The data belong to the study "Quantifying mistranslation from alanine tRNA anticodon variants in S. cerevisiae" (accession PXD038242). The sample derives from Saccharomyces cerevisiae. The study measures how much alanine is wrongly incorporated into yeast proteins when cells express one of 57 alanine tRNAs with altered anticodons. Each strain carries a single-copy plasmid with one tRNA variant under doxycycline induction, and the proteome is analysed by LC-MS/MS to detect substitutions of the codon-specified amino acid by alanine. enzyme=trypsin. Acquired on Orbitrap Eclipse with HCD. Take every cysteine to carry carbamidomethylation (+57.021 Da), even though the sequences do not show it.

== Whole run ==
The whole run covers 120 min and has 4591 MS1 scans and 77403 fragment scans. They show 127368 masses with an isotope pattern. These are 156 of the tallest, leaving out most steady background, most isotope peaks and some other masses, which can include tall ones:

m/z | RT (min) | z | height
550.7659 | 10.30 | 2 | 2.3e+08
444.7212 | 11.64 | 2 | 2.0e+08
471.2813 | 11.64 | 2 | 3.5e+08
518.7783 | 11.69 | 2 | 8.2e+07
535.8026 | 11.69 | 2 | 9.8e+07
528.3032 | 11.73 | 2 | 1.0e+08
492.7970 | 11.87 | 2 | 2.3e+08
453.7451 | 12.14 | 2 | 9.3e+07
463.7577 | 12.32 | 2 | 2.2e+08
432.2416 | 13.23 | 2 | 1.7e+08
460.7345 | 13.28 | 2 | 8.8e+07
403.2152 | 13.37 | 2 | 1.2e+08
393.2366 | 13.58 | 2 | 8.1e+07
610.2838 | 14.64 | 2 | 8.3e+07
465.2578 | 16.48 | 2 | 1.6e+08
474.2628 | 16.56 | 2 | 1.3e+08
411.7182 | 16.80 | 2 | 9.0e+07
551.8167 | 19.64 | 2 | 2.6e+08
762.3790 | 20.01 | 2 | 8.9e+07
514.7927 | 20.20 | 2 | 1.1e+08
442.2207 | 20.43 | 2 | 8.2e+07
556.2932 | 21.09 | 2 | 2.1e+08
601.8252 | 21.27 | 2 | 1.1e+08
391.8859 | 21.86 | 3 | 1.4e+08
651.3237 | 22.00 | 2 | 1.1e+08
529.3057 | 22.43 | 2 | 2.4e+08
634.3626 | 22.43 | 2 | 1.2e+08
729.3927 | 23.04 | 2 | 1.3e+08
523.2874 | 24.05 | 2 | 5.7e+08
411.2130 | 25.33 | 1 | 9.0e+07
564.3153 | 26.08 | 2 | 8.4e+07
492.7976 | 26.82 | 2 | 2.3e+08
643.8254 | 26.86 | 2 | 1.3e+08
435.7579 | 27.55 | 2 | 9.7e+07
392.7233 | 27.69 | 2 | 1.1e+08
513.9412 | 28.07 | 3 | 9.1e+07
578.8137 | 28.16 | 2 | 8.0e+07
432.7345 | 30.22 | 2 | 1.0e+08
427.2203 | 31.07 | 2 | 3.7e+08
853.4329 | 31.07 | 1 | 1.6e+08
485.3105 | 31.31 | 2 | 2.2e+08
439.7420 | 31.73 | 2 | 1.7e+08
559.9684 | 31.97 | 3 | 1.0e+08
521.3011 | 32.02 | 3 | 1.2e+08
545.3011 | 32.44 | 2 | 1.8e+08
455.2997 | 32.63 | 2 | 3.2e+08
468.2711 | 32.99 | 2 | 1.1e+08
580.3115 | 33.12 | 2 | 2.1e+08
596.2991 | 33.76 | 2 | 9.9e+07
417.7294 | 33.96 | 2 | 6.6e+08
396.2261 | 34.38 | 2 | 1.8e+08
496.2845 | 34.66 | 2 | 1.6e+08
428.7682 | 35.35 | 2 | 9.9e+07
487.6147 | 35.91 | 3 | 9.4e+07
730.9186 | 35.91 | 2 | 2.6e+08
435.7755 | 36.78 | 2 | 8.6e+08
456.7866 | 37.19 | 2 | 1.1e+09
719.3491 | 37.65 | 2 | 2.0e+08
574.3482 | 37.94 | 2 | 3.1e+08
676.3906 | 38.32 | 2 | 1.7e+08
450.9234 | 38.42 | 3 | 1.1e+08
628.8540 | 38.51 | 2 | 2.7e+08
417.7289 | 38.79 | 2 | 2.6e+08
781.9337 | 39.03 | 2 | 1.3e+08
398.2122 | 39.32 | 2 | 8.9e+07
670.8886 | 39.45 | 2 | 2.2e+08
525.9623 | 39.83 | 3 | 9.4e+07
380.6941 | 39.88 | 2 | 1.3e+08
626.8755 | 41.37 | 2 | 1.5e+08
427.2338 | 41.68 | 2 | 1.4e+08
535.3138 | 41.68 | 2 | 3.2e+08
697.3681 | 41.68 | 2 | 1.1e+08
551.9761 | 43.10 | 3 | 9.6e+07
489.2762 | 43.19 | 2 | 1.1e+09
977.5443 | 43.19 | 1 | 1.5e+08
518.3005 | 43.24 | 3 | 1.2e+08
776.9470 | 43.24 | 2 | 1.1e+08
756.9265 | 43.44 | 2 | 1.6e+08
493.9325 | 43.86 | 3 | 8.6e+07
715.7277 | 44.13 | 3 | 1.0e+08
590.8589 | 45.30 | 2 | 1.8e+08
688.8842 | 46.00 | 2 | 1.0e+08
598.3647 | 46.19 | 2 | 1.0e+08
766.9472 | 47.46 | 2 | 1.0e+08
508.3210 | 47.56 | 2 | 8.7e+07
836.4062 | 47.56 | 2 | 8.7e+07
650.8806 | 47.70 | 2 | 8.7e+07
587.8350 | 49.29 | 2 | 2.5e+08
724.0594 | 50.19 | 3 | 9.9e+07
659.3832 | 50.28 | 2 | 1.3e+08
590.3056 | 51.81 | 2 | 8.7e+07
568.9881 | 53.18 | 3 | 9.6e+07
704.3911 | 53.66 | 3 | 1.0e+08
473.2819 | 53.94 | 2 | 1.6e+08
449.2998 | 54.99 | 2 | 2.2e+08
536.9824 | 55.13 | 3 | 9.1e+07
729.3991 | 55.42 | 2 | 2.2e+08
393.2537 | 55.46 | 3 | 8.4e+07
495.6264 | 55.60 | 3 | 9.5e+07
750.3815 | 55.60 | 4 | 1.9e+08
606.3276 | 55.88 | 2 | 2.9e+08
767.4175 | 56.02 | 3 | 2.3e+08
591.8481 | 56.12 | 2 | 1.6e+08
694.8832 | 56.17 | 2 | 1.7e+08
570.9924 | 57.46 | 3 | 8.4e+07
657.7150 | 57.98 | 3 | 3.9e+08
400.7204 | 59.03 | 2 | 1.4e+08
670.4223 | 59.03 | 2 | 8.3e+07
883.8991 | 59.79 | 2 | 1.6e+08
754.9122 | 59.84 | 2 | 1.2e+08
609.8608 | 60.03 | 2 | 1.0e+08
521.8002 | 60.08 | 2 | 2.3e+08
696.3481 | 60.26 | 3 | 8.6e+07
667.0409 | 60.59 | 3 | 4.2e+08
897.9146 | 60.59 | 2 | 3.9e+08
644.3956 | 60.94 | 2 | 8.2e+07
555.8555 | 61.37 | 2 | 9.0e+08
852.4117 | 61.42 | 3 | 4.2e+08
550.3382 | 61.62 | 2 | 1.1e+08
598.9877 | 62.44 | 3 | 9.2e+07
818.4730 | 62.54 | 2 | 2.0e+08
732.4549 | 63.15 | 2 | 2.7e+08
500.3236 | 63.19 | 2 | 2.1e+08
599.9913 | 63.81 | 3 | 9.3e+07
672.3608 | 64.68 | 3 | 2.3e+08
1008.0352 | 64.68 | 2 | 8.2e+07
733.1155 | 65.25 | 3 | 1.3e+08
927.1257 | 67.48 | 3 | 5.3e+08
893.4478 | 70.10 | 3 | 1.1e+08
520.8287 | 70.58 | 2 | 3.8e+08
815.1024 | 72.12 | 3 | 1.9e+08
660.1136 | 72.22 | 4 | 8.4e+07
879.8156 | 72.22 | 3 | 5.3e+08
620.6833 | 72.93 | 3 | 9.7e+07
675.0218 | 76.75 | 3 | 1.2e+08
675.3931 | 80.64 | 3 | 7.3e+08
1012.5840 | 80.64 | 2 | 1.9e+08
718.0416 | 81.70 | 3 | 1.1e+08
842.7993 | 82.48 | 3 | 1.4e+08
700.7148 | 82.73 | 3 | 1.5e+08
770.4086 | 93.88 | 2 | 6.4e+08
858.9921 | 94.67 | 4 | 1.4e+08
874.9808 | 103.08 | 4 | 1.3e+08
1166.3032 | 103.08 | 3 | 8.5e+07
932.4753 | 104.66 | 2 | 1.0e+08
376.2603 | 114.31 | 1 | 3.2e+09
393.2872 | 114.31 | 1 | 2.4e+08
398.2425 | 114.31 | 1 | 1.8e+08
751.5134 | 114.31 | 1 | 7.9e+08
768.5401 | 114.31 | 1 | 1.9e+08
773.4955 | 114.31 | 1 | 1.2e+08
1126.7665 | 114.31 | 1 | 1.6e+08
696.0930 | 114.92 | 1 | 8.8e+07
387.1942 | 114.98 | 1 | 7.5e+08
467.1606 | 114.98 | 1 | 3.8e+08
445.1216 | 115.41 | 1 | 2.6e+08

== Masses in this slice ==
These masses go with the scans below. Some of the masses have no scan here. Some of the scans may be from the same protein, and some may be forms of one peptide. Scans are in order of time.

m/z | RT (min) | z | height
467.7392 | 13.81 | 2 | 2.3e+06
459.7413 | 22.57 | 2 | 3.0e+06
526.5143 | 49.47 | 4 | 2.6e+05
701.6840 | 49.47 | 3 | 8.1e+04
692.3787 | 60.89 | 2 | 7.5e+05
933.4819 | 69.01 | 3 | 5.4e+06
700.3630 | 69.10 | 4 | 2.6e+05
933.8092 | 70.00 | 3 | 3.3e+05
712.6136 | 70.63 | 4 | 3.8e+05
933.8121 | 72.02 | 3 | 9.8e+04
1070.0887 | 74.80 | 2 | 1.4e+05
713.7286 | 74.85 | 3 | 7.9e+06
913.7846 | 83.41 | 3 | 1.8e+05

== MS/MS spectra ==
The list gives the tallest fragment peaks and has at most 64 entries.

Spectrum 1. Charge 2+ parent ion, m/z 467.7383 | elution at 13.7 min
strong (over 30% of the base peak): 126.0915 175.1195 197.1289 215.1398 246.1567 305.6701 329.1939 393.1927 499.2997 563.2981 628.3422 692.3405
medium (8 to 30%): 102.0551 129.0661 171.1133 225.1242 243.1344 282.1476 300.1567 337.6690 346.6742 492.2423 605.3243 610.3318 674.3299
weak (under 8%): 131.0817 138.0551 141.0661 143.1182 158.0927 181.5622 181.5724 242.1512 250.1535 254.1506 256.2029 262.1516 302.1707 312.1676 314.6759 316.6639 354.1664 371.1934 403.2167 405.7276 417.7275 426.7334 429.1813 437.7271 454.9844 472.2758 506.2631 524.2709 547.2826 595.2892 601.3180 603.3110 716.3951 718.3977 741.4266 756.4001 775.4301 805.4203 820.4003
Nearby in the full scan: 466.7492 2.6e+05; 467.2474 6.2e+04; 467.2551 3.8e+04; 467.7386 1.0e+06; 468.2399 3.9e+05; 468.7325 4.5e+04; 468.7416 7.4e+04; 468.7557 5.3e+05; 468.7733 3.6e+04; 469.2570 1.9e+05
Plausible peptides:
#1 ELEK(ac)M(ox)AR 0.98
Source protein: 1,3-beta-glucan synthase component FKS1 (FKS1, P38631) (or a close relative)
Fragment annotation: 628.34 -> y5-CH4SO+; 215.14 -> a2+; 692.34 -> y5+; 126.09 -> imm(K(ac)-NH3); 499.30 -> y4-CH4SO+; 393.19 -> y3+; 246.16 -> y2+; 563.30 -> y4+; 329.19 -> y3-CH4SO+; 175.12 -> y1+; 102.06 -> a1+; 674.33 -> y5-H2O+; 346.67 -> y5++; 282.15 -> internal EK(ac)-H2O; 225.12 -> b2-H2O+; 337.67 -> y5-H2O++; 243.13 -> b2+; 300.16 -> internal EK(ac); 354.17 -> b3-H2O+; 524.27 -> b4-H2O+; 143.12 -> imm(K(ac)); 741.43 -> y6-CH4SO+; 158.09 -> y1-NH3+; 314.68 -> y5-CH4SO++; 805.42 -> y6+; 403.22 -> y6++

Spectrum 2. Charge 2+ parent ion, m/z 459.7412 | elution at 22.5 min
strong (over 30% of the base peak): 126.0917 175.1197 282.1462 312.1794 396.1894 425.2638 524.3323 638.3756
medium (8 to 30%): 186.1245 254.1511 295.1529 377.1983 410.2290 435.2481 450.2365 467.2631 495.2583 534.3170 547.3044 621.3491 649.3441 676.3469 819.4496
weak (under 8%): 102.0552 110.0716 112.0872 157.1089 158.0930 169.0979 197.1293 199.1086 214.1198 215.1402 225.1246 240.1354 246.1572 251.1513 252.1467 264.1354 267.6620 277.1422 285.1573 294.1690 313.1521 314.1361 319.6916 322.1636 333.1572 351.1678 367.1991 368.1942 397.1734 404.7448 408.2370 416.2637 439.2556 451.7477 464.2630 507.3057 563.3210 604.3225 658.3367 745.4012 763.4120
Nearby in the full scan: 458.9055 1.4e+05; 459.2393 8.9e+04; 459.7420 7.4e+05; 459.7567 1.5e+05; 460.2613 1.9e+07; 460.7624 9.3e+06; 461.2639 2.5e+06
Against scan 1, this peptide measures about 15.99 Da lighter. The peaks in common include that scan's y1+ and y2+. Moved by the same mass: that scan's y3+ to 377.20, y4+ to 547.30, y5+ to 676.35.
Plausible peptides:
#1 ELEK(ac)MAR 0.90
Source protein: 1,3-beta-glucan synthase component FKS1 (FKS1, P38631) (or a close relative)
Fragment annotation: 126.09 -> imm(K(ac)-NH3); 175.12 -> y1+; 676.35 -> y5+; 377.20 -> y3+; 547.30 -> y4+; 215.14 -> a2+; 246.16 -> y2+; 658.34 -> y5-H2O+; 158.09 -> y1-NH3+; 102.06 -> a1+; 112.09 -> imm(R-NH3); 157.11 -> y1-H2O+; 225.12 -> b2-H2O+

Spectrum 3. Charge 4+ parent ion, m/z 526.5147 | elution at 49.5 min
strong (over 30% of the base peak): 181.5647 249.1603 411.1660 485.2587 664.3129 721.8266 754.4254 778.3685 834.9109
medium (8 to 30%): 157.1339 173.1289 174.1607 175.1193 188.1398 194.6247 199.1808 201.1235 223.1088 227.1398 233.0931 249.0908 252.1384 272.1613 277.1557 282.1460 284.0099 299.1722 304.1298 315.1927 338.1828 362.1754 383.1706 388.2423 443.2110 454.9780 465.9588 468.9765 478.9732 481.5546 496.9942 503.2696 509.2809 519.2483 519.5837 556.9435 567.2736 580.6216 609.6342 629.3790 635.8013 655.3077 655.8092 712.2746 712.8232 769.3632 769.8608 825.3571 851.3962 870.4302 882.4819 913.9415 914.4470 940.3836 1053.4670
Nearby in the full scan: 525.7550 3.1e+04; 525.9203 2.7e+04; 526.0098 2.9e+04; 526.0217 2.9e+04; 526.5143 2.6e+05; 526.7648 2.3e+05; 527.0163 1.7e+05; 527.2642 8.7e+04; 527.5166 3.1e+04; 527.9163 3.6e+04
Plausible peptides:
#1 IYSALIDGHCEILDN(deam)GRR 0.99
Source protein: 1,3-beta-glucan synthase component FKS1 (FKS1, P38631)
Fragment annotation: 721.83 -> y12++; 778.37 -> y13++; 249.16 -> a2+; 664.31 -> y11++; 485.26 -> y4-H2O+; 834.91 -> y14++; 175.12 -> y1+; 503.27 -> y4+; 272.16 -> internal SAL; 194.62 -> y3++; 388.24 -> y3+; 252.14 -> y4++; 556.94 -> y14+++; 870.43 -> y15++; 277.16 -> b2+; 769.86 -> y13-NH3++; 519.58 -> y13+++ M+1; 567.27 -> y9++; 519.25 -> y13+++; 609.63 -> y16+++; 443.21 -> y11+++; 712.82 -> y12-H2O++; 769.36 -> y13-H2O++; 914.45 -> y16++ M+1; 481.55 -> y12+++; 635.80 -> y10++; 655.81 -> y11-H2O++ M+1; 655.31 -> y11-H2O++; 580.62 -> y15+++; 913.94 -> y16++

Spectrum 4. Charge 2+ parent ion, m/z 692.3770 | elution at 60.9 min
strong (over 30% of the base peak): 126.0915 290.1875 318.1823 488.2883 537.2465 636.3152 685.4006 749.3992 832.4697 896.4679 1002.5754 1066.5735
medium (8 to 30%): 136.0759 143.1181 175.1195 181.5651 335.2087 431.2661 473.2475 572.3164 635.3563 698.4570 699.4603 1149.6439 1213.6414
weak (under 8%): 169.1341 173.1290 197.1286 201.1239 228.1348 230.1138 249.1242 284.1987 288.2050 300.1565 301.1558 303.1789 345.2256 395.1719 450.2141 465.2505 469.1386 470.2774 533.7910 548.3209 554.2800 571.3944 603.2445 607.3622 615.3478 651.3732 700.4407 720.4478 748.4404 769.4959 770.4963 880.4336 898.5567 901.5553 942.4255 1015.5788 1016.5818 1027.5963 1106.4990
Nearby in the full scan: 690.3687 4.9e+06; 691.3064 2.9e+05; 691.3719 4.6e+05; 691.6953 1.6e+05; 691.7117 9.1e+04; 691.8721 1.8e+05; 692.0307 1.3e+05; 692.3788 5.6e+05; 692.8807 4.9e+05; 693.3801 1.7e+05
Plausible peptides:
#1 K(ac)FK(ac)FLVSM(ox)QR 0.90
Source protein: 1,3-beta-glucan synthase component FKS1 (FKS1, P38631) (or a close relative)
Fragment annotation: 290.19 -> a2+; 126.09 -> imm(K(ac)-NH3); 488.29 -> b3+; 896.47 -> y7+; 832.47 -> y7-CH4SO+; 1002.58 -> y8-CH4SO+; 1066.57 -> y8+; 749.40 -> y6+; 318.18 -> b2+; 537.25 -> y4+; 636.32 -> y5+; 685.40 -> y6-CH4SO+; 175.12 -> y1+; 572.32 -> y5-CH4SO+; 1149.64 -> y9-CH4SO+; 473.25 -> y4-CH4SO+; 1213.64 -> y9+; 635.36 -> b4+; 143.12 -> a1+; 431.27 -> internal K(ac)FL; 607.36 -> a4+; 450.21 -> y3+; 465.25 -> internal FK(ac)F; 470.28 -> b3-H2O+; 748.44 -> b5+; 303.18 -> y2+; 301.16 -> b2-NH3+; 720.45 -> a5+; 533.79 -> y8++

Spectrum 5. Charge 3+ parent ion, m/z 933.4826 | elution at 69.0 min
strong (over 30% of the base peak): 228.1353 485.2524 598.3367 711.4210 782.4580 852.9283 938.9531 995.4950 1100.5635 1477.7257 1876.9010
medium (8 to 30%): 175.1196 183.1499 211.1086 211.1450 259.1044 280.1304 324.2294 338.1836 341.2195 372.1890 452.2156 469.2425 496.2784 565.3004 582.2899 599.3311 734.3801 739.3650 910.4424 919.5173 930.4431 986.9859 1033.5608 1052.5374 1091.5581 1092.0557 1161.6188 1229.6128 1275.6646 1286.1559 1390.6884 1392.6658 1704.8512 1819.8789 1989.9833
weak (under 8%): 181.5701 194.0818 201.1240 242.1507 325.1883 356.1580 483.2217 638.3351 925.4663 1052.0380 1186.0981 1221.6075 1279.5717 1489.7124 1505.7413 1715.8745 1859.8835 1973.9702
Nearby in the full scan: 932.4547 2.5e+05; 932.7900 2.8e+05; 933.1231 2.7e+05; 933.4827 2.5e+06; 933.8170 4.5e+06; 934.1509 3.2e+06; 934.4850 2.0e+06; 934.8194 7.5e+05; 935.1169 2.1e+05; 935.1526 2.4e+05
Plausible peptides:
#1 VQLSGNPILGDGK(ac)SDNQNHALIFYR 0.99
Source protein: 1,3-beta-glucan synthase component FKS1 (FKS1, P38631) (or a close relative)
Fragment annotation: 228.14 -> b2+; 1100.56 -> y19++; 485.25 -> y3+; 938.95 -> y16++; 995.50 -> y17++; 1876.90 -> y16+; 1477.73 -> y12+; 782.46 -> y6+; 598.34 -> y4+; 711.42 -> y5+; 852.93 -> y14++; 1275.66 -> y10+; 183.15 -> internal PI-CO; 1704.85 -> y14+; 211.11 -> b2-NH3+; 919.52 -> y7+; 1033.56 -> y8+; 1092.06 -> b21-H2O++; 341.22 -> b3+; 1989.98 -> y17+; 338.18 -> y2+; 175.12 -> y1+; 211.15 -> internal PI; 1390.69 -> y11+; 930.44 -> y16-NH3++; 582.29 -> b6-NH3+; 372.19 -> internal LSGN; 1229.61 -> y22++; 1052.54 -> y18++ M+1; 496.28 -> internal PILGD; 986.99 -> y17-NH3++; 1161.62 -> y9+; 1286.16 -> y23++; 259.10 -> internal SGN; 1091.56 -> y19-H2O++; 739.37 -> y12++; 324.23 -> internal PIL; 1819.88 -> y15+; 910.44 -> y15++; 1052.04 -> y18++; 1186.10 -> y21++; 242.15 -> internal QL; 1859.88 -> y16-NH3+; 638.34 -> y10++; 325.19 -> internal NPI; 356.16 -> internal SGNP; 201.12 -> internal LS

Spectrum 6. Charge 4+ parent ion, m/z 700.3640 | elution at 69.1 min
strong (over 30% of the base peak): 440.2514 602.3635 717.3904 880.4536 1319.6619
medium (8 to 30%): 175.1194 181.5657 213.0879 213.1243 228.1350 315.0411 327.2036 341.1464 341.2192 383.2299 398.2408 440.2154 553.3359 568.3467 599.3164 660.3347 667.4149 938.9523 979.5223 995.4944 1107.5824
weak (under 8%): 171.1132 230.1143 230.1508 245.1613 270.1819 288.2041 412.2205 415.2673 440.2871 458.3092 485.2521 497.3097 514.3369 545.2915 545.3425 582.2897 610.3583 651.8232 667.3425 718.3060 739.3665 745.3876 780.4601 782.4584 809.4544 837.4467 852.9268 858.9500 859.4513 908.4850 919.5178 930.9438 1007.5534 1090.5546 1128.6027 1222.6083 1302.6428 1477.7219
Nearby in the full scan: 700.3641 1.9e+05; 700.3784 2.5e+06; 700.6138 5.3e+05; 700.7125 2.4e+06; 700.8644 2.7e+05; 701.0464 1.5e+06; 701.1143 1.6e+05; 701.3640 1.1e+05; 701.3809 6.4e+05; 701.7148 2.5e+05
The same neutral mass as scan 5, in a different charge state and at about the same time. Shared peaks include that scan's y3+, y6+, y7+, y12+, y12++, y14++, y16++ and y17++.
Plausible peptides:
#1 VQLSGNPILGDGK(ac)SDNQNHALIFYR 0.90
Source protein: 1,3-beta-glucan synthase component FKS1 (FKS1, P38631) (or a close relative)
Fragment annotation: 599.32 -> b6+; 228.14 -> b2+; 938.95 -> y16++; 995.49 -> y17++; 175.12 -> y1+; 341.22 -> b3+; 739.37 -> y12++; 1222.61 -> b23-NH3++; 852.93 -> y14++; 782.46 -> y6+; 485.25 -> y3+; 582.29 -> b6-NH3+; 1477.72 -> y12+; 919.52 -> y7+; 809.45 -> b8+

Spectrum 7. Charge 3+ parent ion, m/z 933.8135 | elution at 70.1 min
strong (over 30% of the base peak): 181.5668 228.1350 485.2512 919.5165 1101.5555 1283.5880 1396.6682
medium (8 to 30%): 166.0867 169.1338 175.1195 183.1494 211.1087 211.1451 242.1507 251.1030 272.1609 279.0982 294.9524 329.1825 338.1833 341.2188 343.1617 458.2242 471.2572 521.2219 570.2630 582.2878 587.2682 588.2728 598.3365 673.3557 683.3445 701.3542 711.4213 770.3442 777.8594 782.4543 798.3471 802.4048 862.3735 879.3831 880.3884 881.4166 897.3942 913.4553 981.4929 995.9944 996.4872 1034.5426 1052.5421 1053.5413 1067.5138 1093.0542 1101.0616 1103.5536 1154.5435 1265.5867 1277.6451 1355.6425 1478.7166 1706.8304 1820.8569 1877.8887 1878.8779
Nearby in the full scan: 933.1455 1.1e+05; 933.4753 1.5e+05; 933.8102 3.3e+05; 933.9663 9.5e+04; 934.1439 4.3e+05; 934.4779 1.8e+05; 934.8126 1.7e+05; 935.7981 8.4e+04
Relative to scan 6, this peptide measures about 0.99 Da heavier. Shared peaks include scan 6's b2+, b3+, y1+, y3+, y6+ and y7+. Shifted by that mass, divided by the ion's charge: scan 6's y17++ to 995.99.
Plausible peptides:
#1 VQLSGNPILGDGK(carb)SDNQNHALIFYR 0.80
#2 something unlisted 0.20
Source protein: 1,3-beta-glucan synthase component FKS1 (FKS1, P38631) (or a close relative), if the peptide is right
Fragment annotation: 228.14 -> b2+; 485.25 -> y3+; 1101.56 -> b21++; 919.52 -> y7+; 175.12 -> y1+; 1101.06 -> y19++; 782.45 -> y6+; 1878.88 -> y16+ M+1; 341.22 -> b3+; 598.34 -> y4+; 211.11 -> b2-NH3+; 338.18 -> y2+; 329.18 -> internal QLS; 1277.65 -> y23-H2O++; 711.42 -> y5+; 582.29 -> b6-NH3+; 1052.54 -> y18++; 1877.89 -> y16+; 995.99 -> y17++; 343.16 -> internal LGDG; 1820.86 -> y15+

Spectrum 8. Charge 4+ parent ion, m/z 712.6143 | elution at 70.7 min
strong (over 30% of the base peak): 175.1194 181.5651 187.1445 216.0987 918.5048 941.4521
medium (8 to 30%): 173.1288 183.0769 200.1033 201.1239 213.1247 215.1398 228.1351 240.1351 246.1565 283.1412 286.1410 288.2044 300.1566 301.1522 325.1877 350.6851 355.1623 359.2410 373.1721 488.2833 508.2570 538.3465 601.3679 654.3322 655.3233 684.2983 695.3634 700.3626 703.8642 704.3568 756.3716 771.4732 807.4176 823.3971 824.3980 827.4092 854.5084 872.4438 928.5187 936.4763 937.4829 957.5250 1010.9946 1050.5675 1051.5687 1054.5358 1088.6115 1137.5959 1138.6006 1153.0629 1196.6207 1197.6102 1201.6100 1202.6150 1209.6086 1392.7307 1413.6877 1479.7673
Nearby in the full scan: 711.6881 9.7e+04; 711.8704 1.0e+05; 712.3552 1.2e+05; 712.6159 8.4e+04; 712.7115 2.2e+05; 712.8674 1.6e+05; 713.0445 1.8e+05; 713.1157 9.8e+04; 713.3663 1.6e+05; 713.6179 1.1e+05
Plausible peptides:
#1 TLSQIGGK(ac)LHYGHPDFINATFMTTR 0.99
Source protein: 1,3-beta-glucan synthase component FKS1 (FKS1, P38631)
Fragment annotation: 187.14 -> a2+; 941.45 -> y8+; 175.12 -> y1+; 1153.06 -> y20++; 756.37 -> y6+; 655.32 -> y5+; 215.14 -> b2+; 1413.69 -> y12+; 827.41 -> y7+; 1202.62 -> y10+ M+1; 1209.61 -> y21++; 1201.61 -> y10+; 508.26 -> y4+; 1054.54 -> y9+; 1010.99 -> y17++; 228.14 -> internal IGG

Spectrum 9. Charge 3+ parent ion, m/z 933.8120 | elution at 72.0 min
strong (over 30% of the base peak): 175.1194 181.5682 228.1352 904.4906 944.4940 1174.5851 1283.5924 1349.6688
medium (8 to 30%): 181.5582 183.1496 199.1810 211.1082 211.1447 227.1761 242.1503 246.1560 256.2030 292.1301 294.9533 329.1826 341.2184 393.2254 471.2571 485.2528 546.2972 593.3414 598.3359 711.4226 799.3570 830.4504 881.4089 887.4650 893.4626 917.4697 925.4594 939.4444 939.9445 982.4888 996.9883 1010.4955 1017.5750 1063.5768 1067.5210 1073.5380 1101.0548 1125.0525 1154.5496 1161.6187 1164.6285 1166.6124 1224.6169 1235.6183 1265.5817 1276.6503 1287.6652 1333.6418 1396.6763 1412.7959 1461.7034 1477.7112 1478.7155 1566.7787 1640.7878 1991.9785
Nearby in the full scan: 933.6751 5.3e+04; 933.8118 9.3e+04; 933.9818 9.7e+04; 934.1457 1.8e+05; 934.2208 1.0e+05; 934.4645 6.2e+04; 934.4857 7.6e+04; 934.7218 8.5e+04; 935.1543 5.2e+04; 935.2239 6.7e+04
Plausible peptides:
#1 VQLSGNPILGDGK(carb)SDNQNHALIFYR 0.35
#2 something unlisted 0.65
Source protein: 1,3-beta-glucan synthase component FKS1 (FKS1, P38631) (or a close relative), if the peptide is right
Fragment annotation: 228.14 -> b2+; 175.12 -> y1+; 1101.05 -> y19++; 485.25 -> y3+; 1478.72 -> y12+ M+1; 939.94 -> y16++ M+1; 1161.62 -> y9+; 341.22 -> b3+; 939.44 -> y16++; 598.34 -> y4+; 211.11 -> b2-NH3+; 711.42 -> y5+; 1477.71 -> y12+

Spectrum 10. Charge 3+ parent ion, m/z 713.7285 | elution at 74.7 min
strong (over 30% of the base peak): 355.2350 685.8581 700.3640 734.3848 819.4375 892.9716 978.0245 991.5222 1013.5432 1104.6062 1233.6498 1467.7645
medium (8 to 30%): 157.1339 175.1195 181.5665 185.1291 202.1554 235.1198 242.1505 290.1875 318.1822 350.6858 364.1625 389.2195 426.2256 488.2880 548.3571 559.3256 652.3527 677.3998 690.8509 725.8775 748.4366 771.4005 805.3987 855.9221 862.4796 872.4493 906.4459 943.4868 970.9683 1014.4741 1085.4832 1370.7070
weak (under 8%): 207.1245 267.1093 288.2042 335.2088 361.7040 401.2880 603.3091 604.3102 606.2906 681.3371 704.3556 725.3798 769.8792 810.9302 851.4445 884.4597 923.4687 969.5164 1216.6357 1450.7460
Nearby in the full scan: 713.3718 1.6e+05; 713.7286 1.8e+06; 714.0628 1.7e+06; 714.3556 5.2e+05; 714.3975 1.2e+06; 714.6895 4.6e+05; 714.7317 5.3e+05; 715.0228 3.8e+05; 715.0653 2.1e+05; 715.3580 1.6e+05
Plausible peptides:
#1 LAK(ac)FK(ac)PHELENAEFLLR 0.90
Source protein: 1,3-beta-glucan synthase component FKS1 (FKS1, P38631) (or a close relative)
Fragment annotation: 734.38 -> y12++; 1467.76 -> y12+; 978.02 -> y15++; 892.97 -> y14++; 1013.54 -> y16++; 355.24 -> b3+; 685.86 -> y11++; 1233.65 -> y10+; 1104.61 -> y9+; 819.44 -> y13++; 991.52 -> y8+; 862.48 -> y7+; 318.18 -> internal K(ac)F; 157.13 -> a2+; 488.29 -> internal K(ac)FK(ac); 548.36 -> y4+; 242.15 -> internal AK(ac); 235.12 -> internal PH; 677.40 -> y5+; 185.13 -> b2+; 175.12 -> y1+; 748.44 -> y6+; 1370.71 -> y11+; 290.19 -> internal K(ac)F-CO; 725.88 -> y12-NH3++; 652.35 -> y15+++; 559.33 -> internal AK(ac)FK(ac); 364.16 -> internal PHE; 389.22 -> internal AK(ac)F; 401.29 -> y3+; 725.38 -> y12-H2O++; 884.46 -> y14-NH3++; 606.29 -> internal PHELE; 267.11 -> internal HE; 207.12 -> internal PH-CO; 810.93 -> y13-NH3++; 288.20 -> y2+; 969.52 -> y15-NH3++; 1450.75 -> y12-NH3+

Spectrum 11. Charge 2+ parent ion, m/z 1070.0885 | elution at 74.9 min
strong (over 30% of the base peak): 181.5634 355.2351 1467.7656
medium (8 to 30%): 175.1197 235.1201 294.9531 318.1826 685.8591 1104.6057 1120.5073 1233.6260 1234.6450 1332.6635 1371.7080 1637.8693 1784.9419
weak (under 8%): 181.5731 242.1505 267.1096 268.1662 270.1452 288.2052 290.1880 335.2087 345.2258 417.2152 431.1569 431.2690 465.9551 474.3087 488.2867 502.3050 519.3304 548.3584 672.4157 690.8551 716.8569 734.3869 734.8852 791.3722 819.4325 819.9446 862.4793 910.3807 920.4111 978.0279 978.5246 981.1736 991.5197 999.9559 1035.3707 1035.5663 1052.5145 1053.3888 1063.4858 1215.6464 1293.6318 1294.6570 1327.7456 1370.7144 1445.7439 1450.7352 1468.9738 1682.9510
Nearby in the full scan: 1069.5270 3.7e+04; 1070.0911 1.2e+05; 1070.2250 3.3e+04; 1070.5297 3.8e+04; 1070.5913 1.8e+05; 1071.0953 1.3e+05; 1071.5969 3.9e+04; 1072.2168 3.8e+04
Same neutral mass as scan 10, at another charge and at about the same time. Recurring here: scan 10's y8+, y9+, y11+, y11++, y12+, y12++, y13++ and y15++.
Plausible peptides:
#1 LAK(ac)FK(ac)PHELENAEFLLR 0.90
Source protein: 1,3-beta-glucan synthase component FKS1 (FKS1, P38631) (or a close relative)
Fragment annotation: 1467.77 -> y12+; 355.24 -> b3+; 1104.61 -> y9+; 1637.87 -> y13+; 175.12 -> y1+; 318.18 -> internal K(ac)F; 685.86 -> y11++; 1784.94 -> y14+; 1371.71 -> y11+ M+1; 235.12 -> internal PH; 548.36 -> y4+; 978.52 -> y15++ M+1; 488.29 -> internal K(ac)FK(ac); 242.15 -> internal AK(ac); 1370.71 -> y11+; 734.89 -> y12++ M+1; 734.39 -> y12++; 819.43 -> y13++; 1445.74 -> b12-NH3+; 502.31 -> b4+; 290.19 -> internal K(ac)F-CO; 978.03 -> y15++; 268.17 -> internal K(ac)P; 1450.74 -> y12-NH3+; 862.48 -> y7+; 1215.65 -> y10-H2O+; 267.11 -> internal HE; 474.31 -> a4+; 1035.57 -> b8+; 991.52 -> y8+; 672.42 -> b5+; 288.21 -> y2+

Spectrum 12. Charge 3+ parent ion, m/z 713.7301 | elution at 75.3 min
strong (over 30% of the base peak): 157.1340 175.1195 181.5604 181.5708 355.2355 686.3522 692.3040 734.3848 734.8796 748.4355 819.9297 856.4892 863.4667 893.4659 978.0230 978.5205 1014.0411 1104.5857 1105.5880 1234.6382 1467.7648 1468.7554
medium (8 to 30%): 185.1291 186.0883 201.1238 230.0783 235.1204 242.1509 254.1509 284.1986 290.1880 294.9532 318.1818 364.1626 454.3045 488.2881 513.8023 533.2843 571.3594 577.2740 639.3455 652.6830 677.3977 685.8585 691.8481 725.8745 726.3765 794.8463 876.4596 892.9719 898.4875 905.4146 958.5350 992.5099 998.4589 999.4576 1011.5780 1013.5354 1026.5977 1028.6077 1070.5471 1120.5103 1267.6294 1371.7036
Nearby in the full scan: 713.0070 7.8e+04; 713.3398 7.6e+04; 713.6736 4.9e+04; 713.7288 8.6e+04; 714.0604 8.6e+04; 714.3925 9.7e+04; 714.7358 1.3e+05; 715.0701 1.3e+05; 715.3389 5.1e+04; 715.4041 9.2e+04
The same precursor as scan 10. Recurring here: that scan's y5+, y6+, y11++, y12+, y12++, y14++, y15++ and y16++.
Plausible peptides:
#1 LAK(ac)FK(ac)PHELENAEFLLR 0.90
Source protein: 1,3-beta-glucan synthase component FKS1 (FKS1, P38631) (or a close relative)
Fragment annotation: 355.24 -> b3+; 978.52 -> y15++ M+1; 175.12 -> y1+; 1467.76 -> y12+; 734.38 -> y12++; 978.02 -> y15++; 748.44 -> y6+; 157.13 -> a2+; 488.29 -> internal K(ac)FK(ac); 185.13 -> b2+; 677.40 -> y5+; 892.97 -> y14++; 1013.54 -> y16++; 639.35 -> b10++; 685.86 -> y11++; 726.38 -> y12-NH3++ M+1; 364.16 -> internal PHE; 725.87 -> y12-NH3++

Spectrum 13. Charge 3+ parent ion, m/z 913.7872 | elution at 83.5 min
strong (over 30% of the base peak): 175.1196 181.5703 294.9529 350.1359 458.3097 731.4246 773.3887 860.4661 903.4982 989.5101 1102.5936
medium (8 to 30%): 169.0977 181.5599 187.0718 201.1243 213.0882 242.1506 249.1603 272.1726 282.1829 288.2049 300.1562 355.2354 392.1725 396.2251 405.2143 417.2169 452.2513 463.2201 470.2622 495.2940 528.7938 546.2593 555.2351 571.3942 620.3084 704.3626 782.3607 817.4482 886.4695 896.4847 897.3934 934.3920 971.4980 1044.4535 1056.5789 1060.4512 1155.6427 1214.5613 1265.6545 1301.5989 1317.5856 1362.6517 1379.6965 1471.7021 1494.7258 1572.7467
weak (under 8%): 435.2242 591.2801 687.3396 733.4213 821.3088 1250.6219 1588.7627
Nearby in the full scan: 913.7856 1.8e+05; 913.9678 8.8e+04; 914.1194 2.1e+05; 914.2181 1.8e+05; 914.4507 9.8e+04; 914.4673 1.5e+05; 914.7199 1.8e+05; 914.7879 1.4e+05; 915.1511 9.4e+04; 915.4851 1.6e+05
Plausible peptides:
#1 GEYIQLIDANQDNYLEECLK(ac)IR 0.99
Source protein: 1,3-beta-glucan synthase component FKS1 (FKS1, P38631) (or a close relative)
Fragment annotation: 989.51 -> y7+; 1102.59 -> y8+; 860.47 -> y6+; 175.12 -> y1+; 350.14 -> b3+; 458.31 -> y3+; 731.42 -> y5+; 1265.65 -> y9+; 288.20 -> y2+; 704.36 -> b6+; 1494.73 -> y11+; 1379.70 -> y10+; 571.39 -> y4+; 187.07 -> b2+; 470.26 -> internal QLID; 300.16 -> internal IDA; 463.22 -> b4+; 242.15 -> internal IQ; 817.45 -> b7+; 355.24 -> internal IQL; 971.50 -> y7-H2O+; 405.21 -> internal YIQ; 591.28 -> b5+; 435.22 -> a4+; 687.34 -> b6-NH3+

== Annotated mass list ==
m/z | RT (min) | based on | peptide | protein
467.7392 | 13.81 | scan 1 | ELEK(ac)M(ox)AR | FKS1 (or a close relative)
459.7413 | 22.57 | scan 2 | ELEK(ac)MAR | FKS1 (or a close relative)
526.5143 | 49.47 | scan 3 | IYSALIDGHCEILDN(deam)GRR | FKS1
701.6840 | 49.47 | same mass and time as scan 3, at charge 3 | IYSALIDGHCEILDN(deam)GRR | FKS1
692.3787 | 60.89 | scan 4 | K(ac)FK(ac)FLVSM(ox)QR | FKS1 (or a close relative)
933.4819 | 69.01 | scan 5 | VQLSGNPILGDGK(ac)SDNQNHALIFYR | FKS1 (or a close relative)
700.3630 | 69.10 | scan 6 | VQLSGNPILGDGK(ac)SDNQNHALIFYR | FKS1 (or a close relative)
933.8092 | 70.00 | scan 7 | VQLSGNPILGDGK(carb)SDNQNHALIFYR (uncertain) | FKS1 (or a close relative), if the peptide is right
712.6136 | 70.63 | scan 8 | TLSQIGGK(ac)LHYGHPDFINATFMTTR | FKS1
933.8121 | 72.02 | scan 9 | VQLSGNPILGDGK(carb)SDNQNHALIFYR (only a guess) | FKS1 (or a close relative), if the peptide is right
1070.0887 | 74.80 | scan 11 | LAK(ac)FK(ac)PHELENAEFLLR | FKS1 (or a close relative)
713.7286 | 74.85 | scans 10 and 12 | LAK(ac)FK(ac)PHELENAEFLLR | FKS1 (or a close relative)
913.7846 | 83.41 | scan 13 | GEYIQLIDANQDNYLEECLK(ac)IR | FKS1 (or a close relative)

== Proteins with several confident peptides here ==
- Scans 1, 2, 3, 4, 5, 6, 8, 10, 11, 12 and 13: 7 peptides of 1,3-beta-glucan synthase component FKS1 (FKS1, P38631). These scans cover residues 989-995, 997-1023, 1047-1064, 1070-1116 and 1183-1207 of its 1876 residues. 5 of the peptides could also come from a close relative. Scans 7 and 9 may belong here too.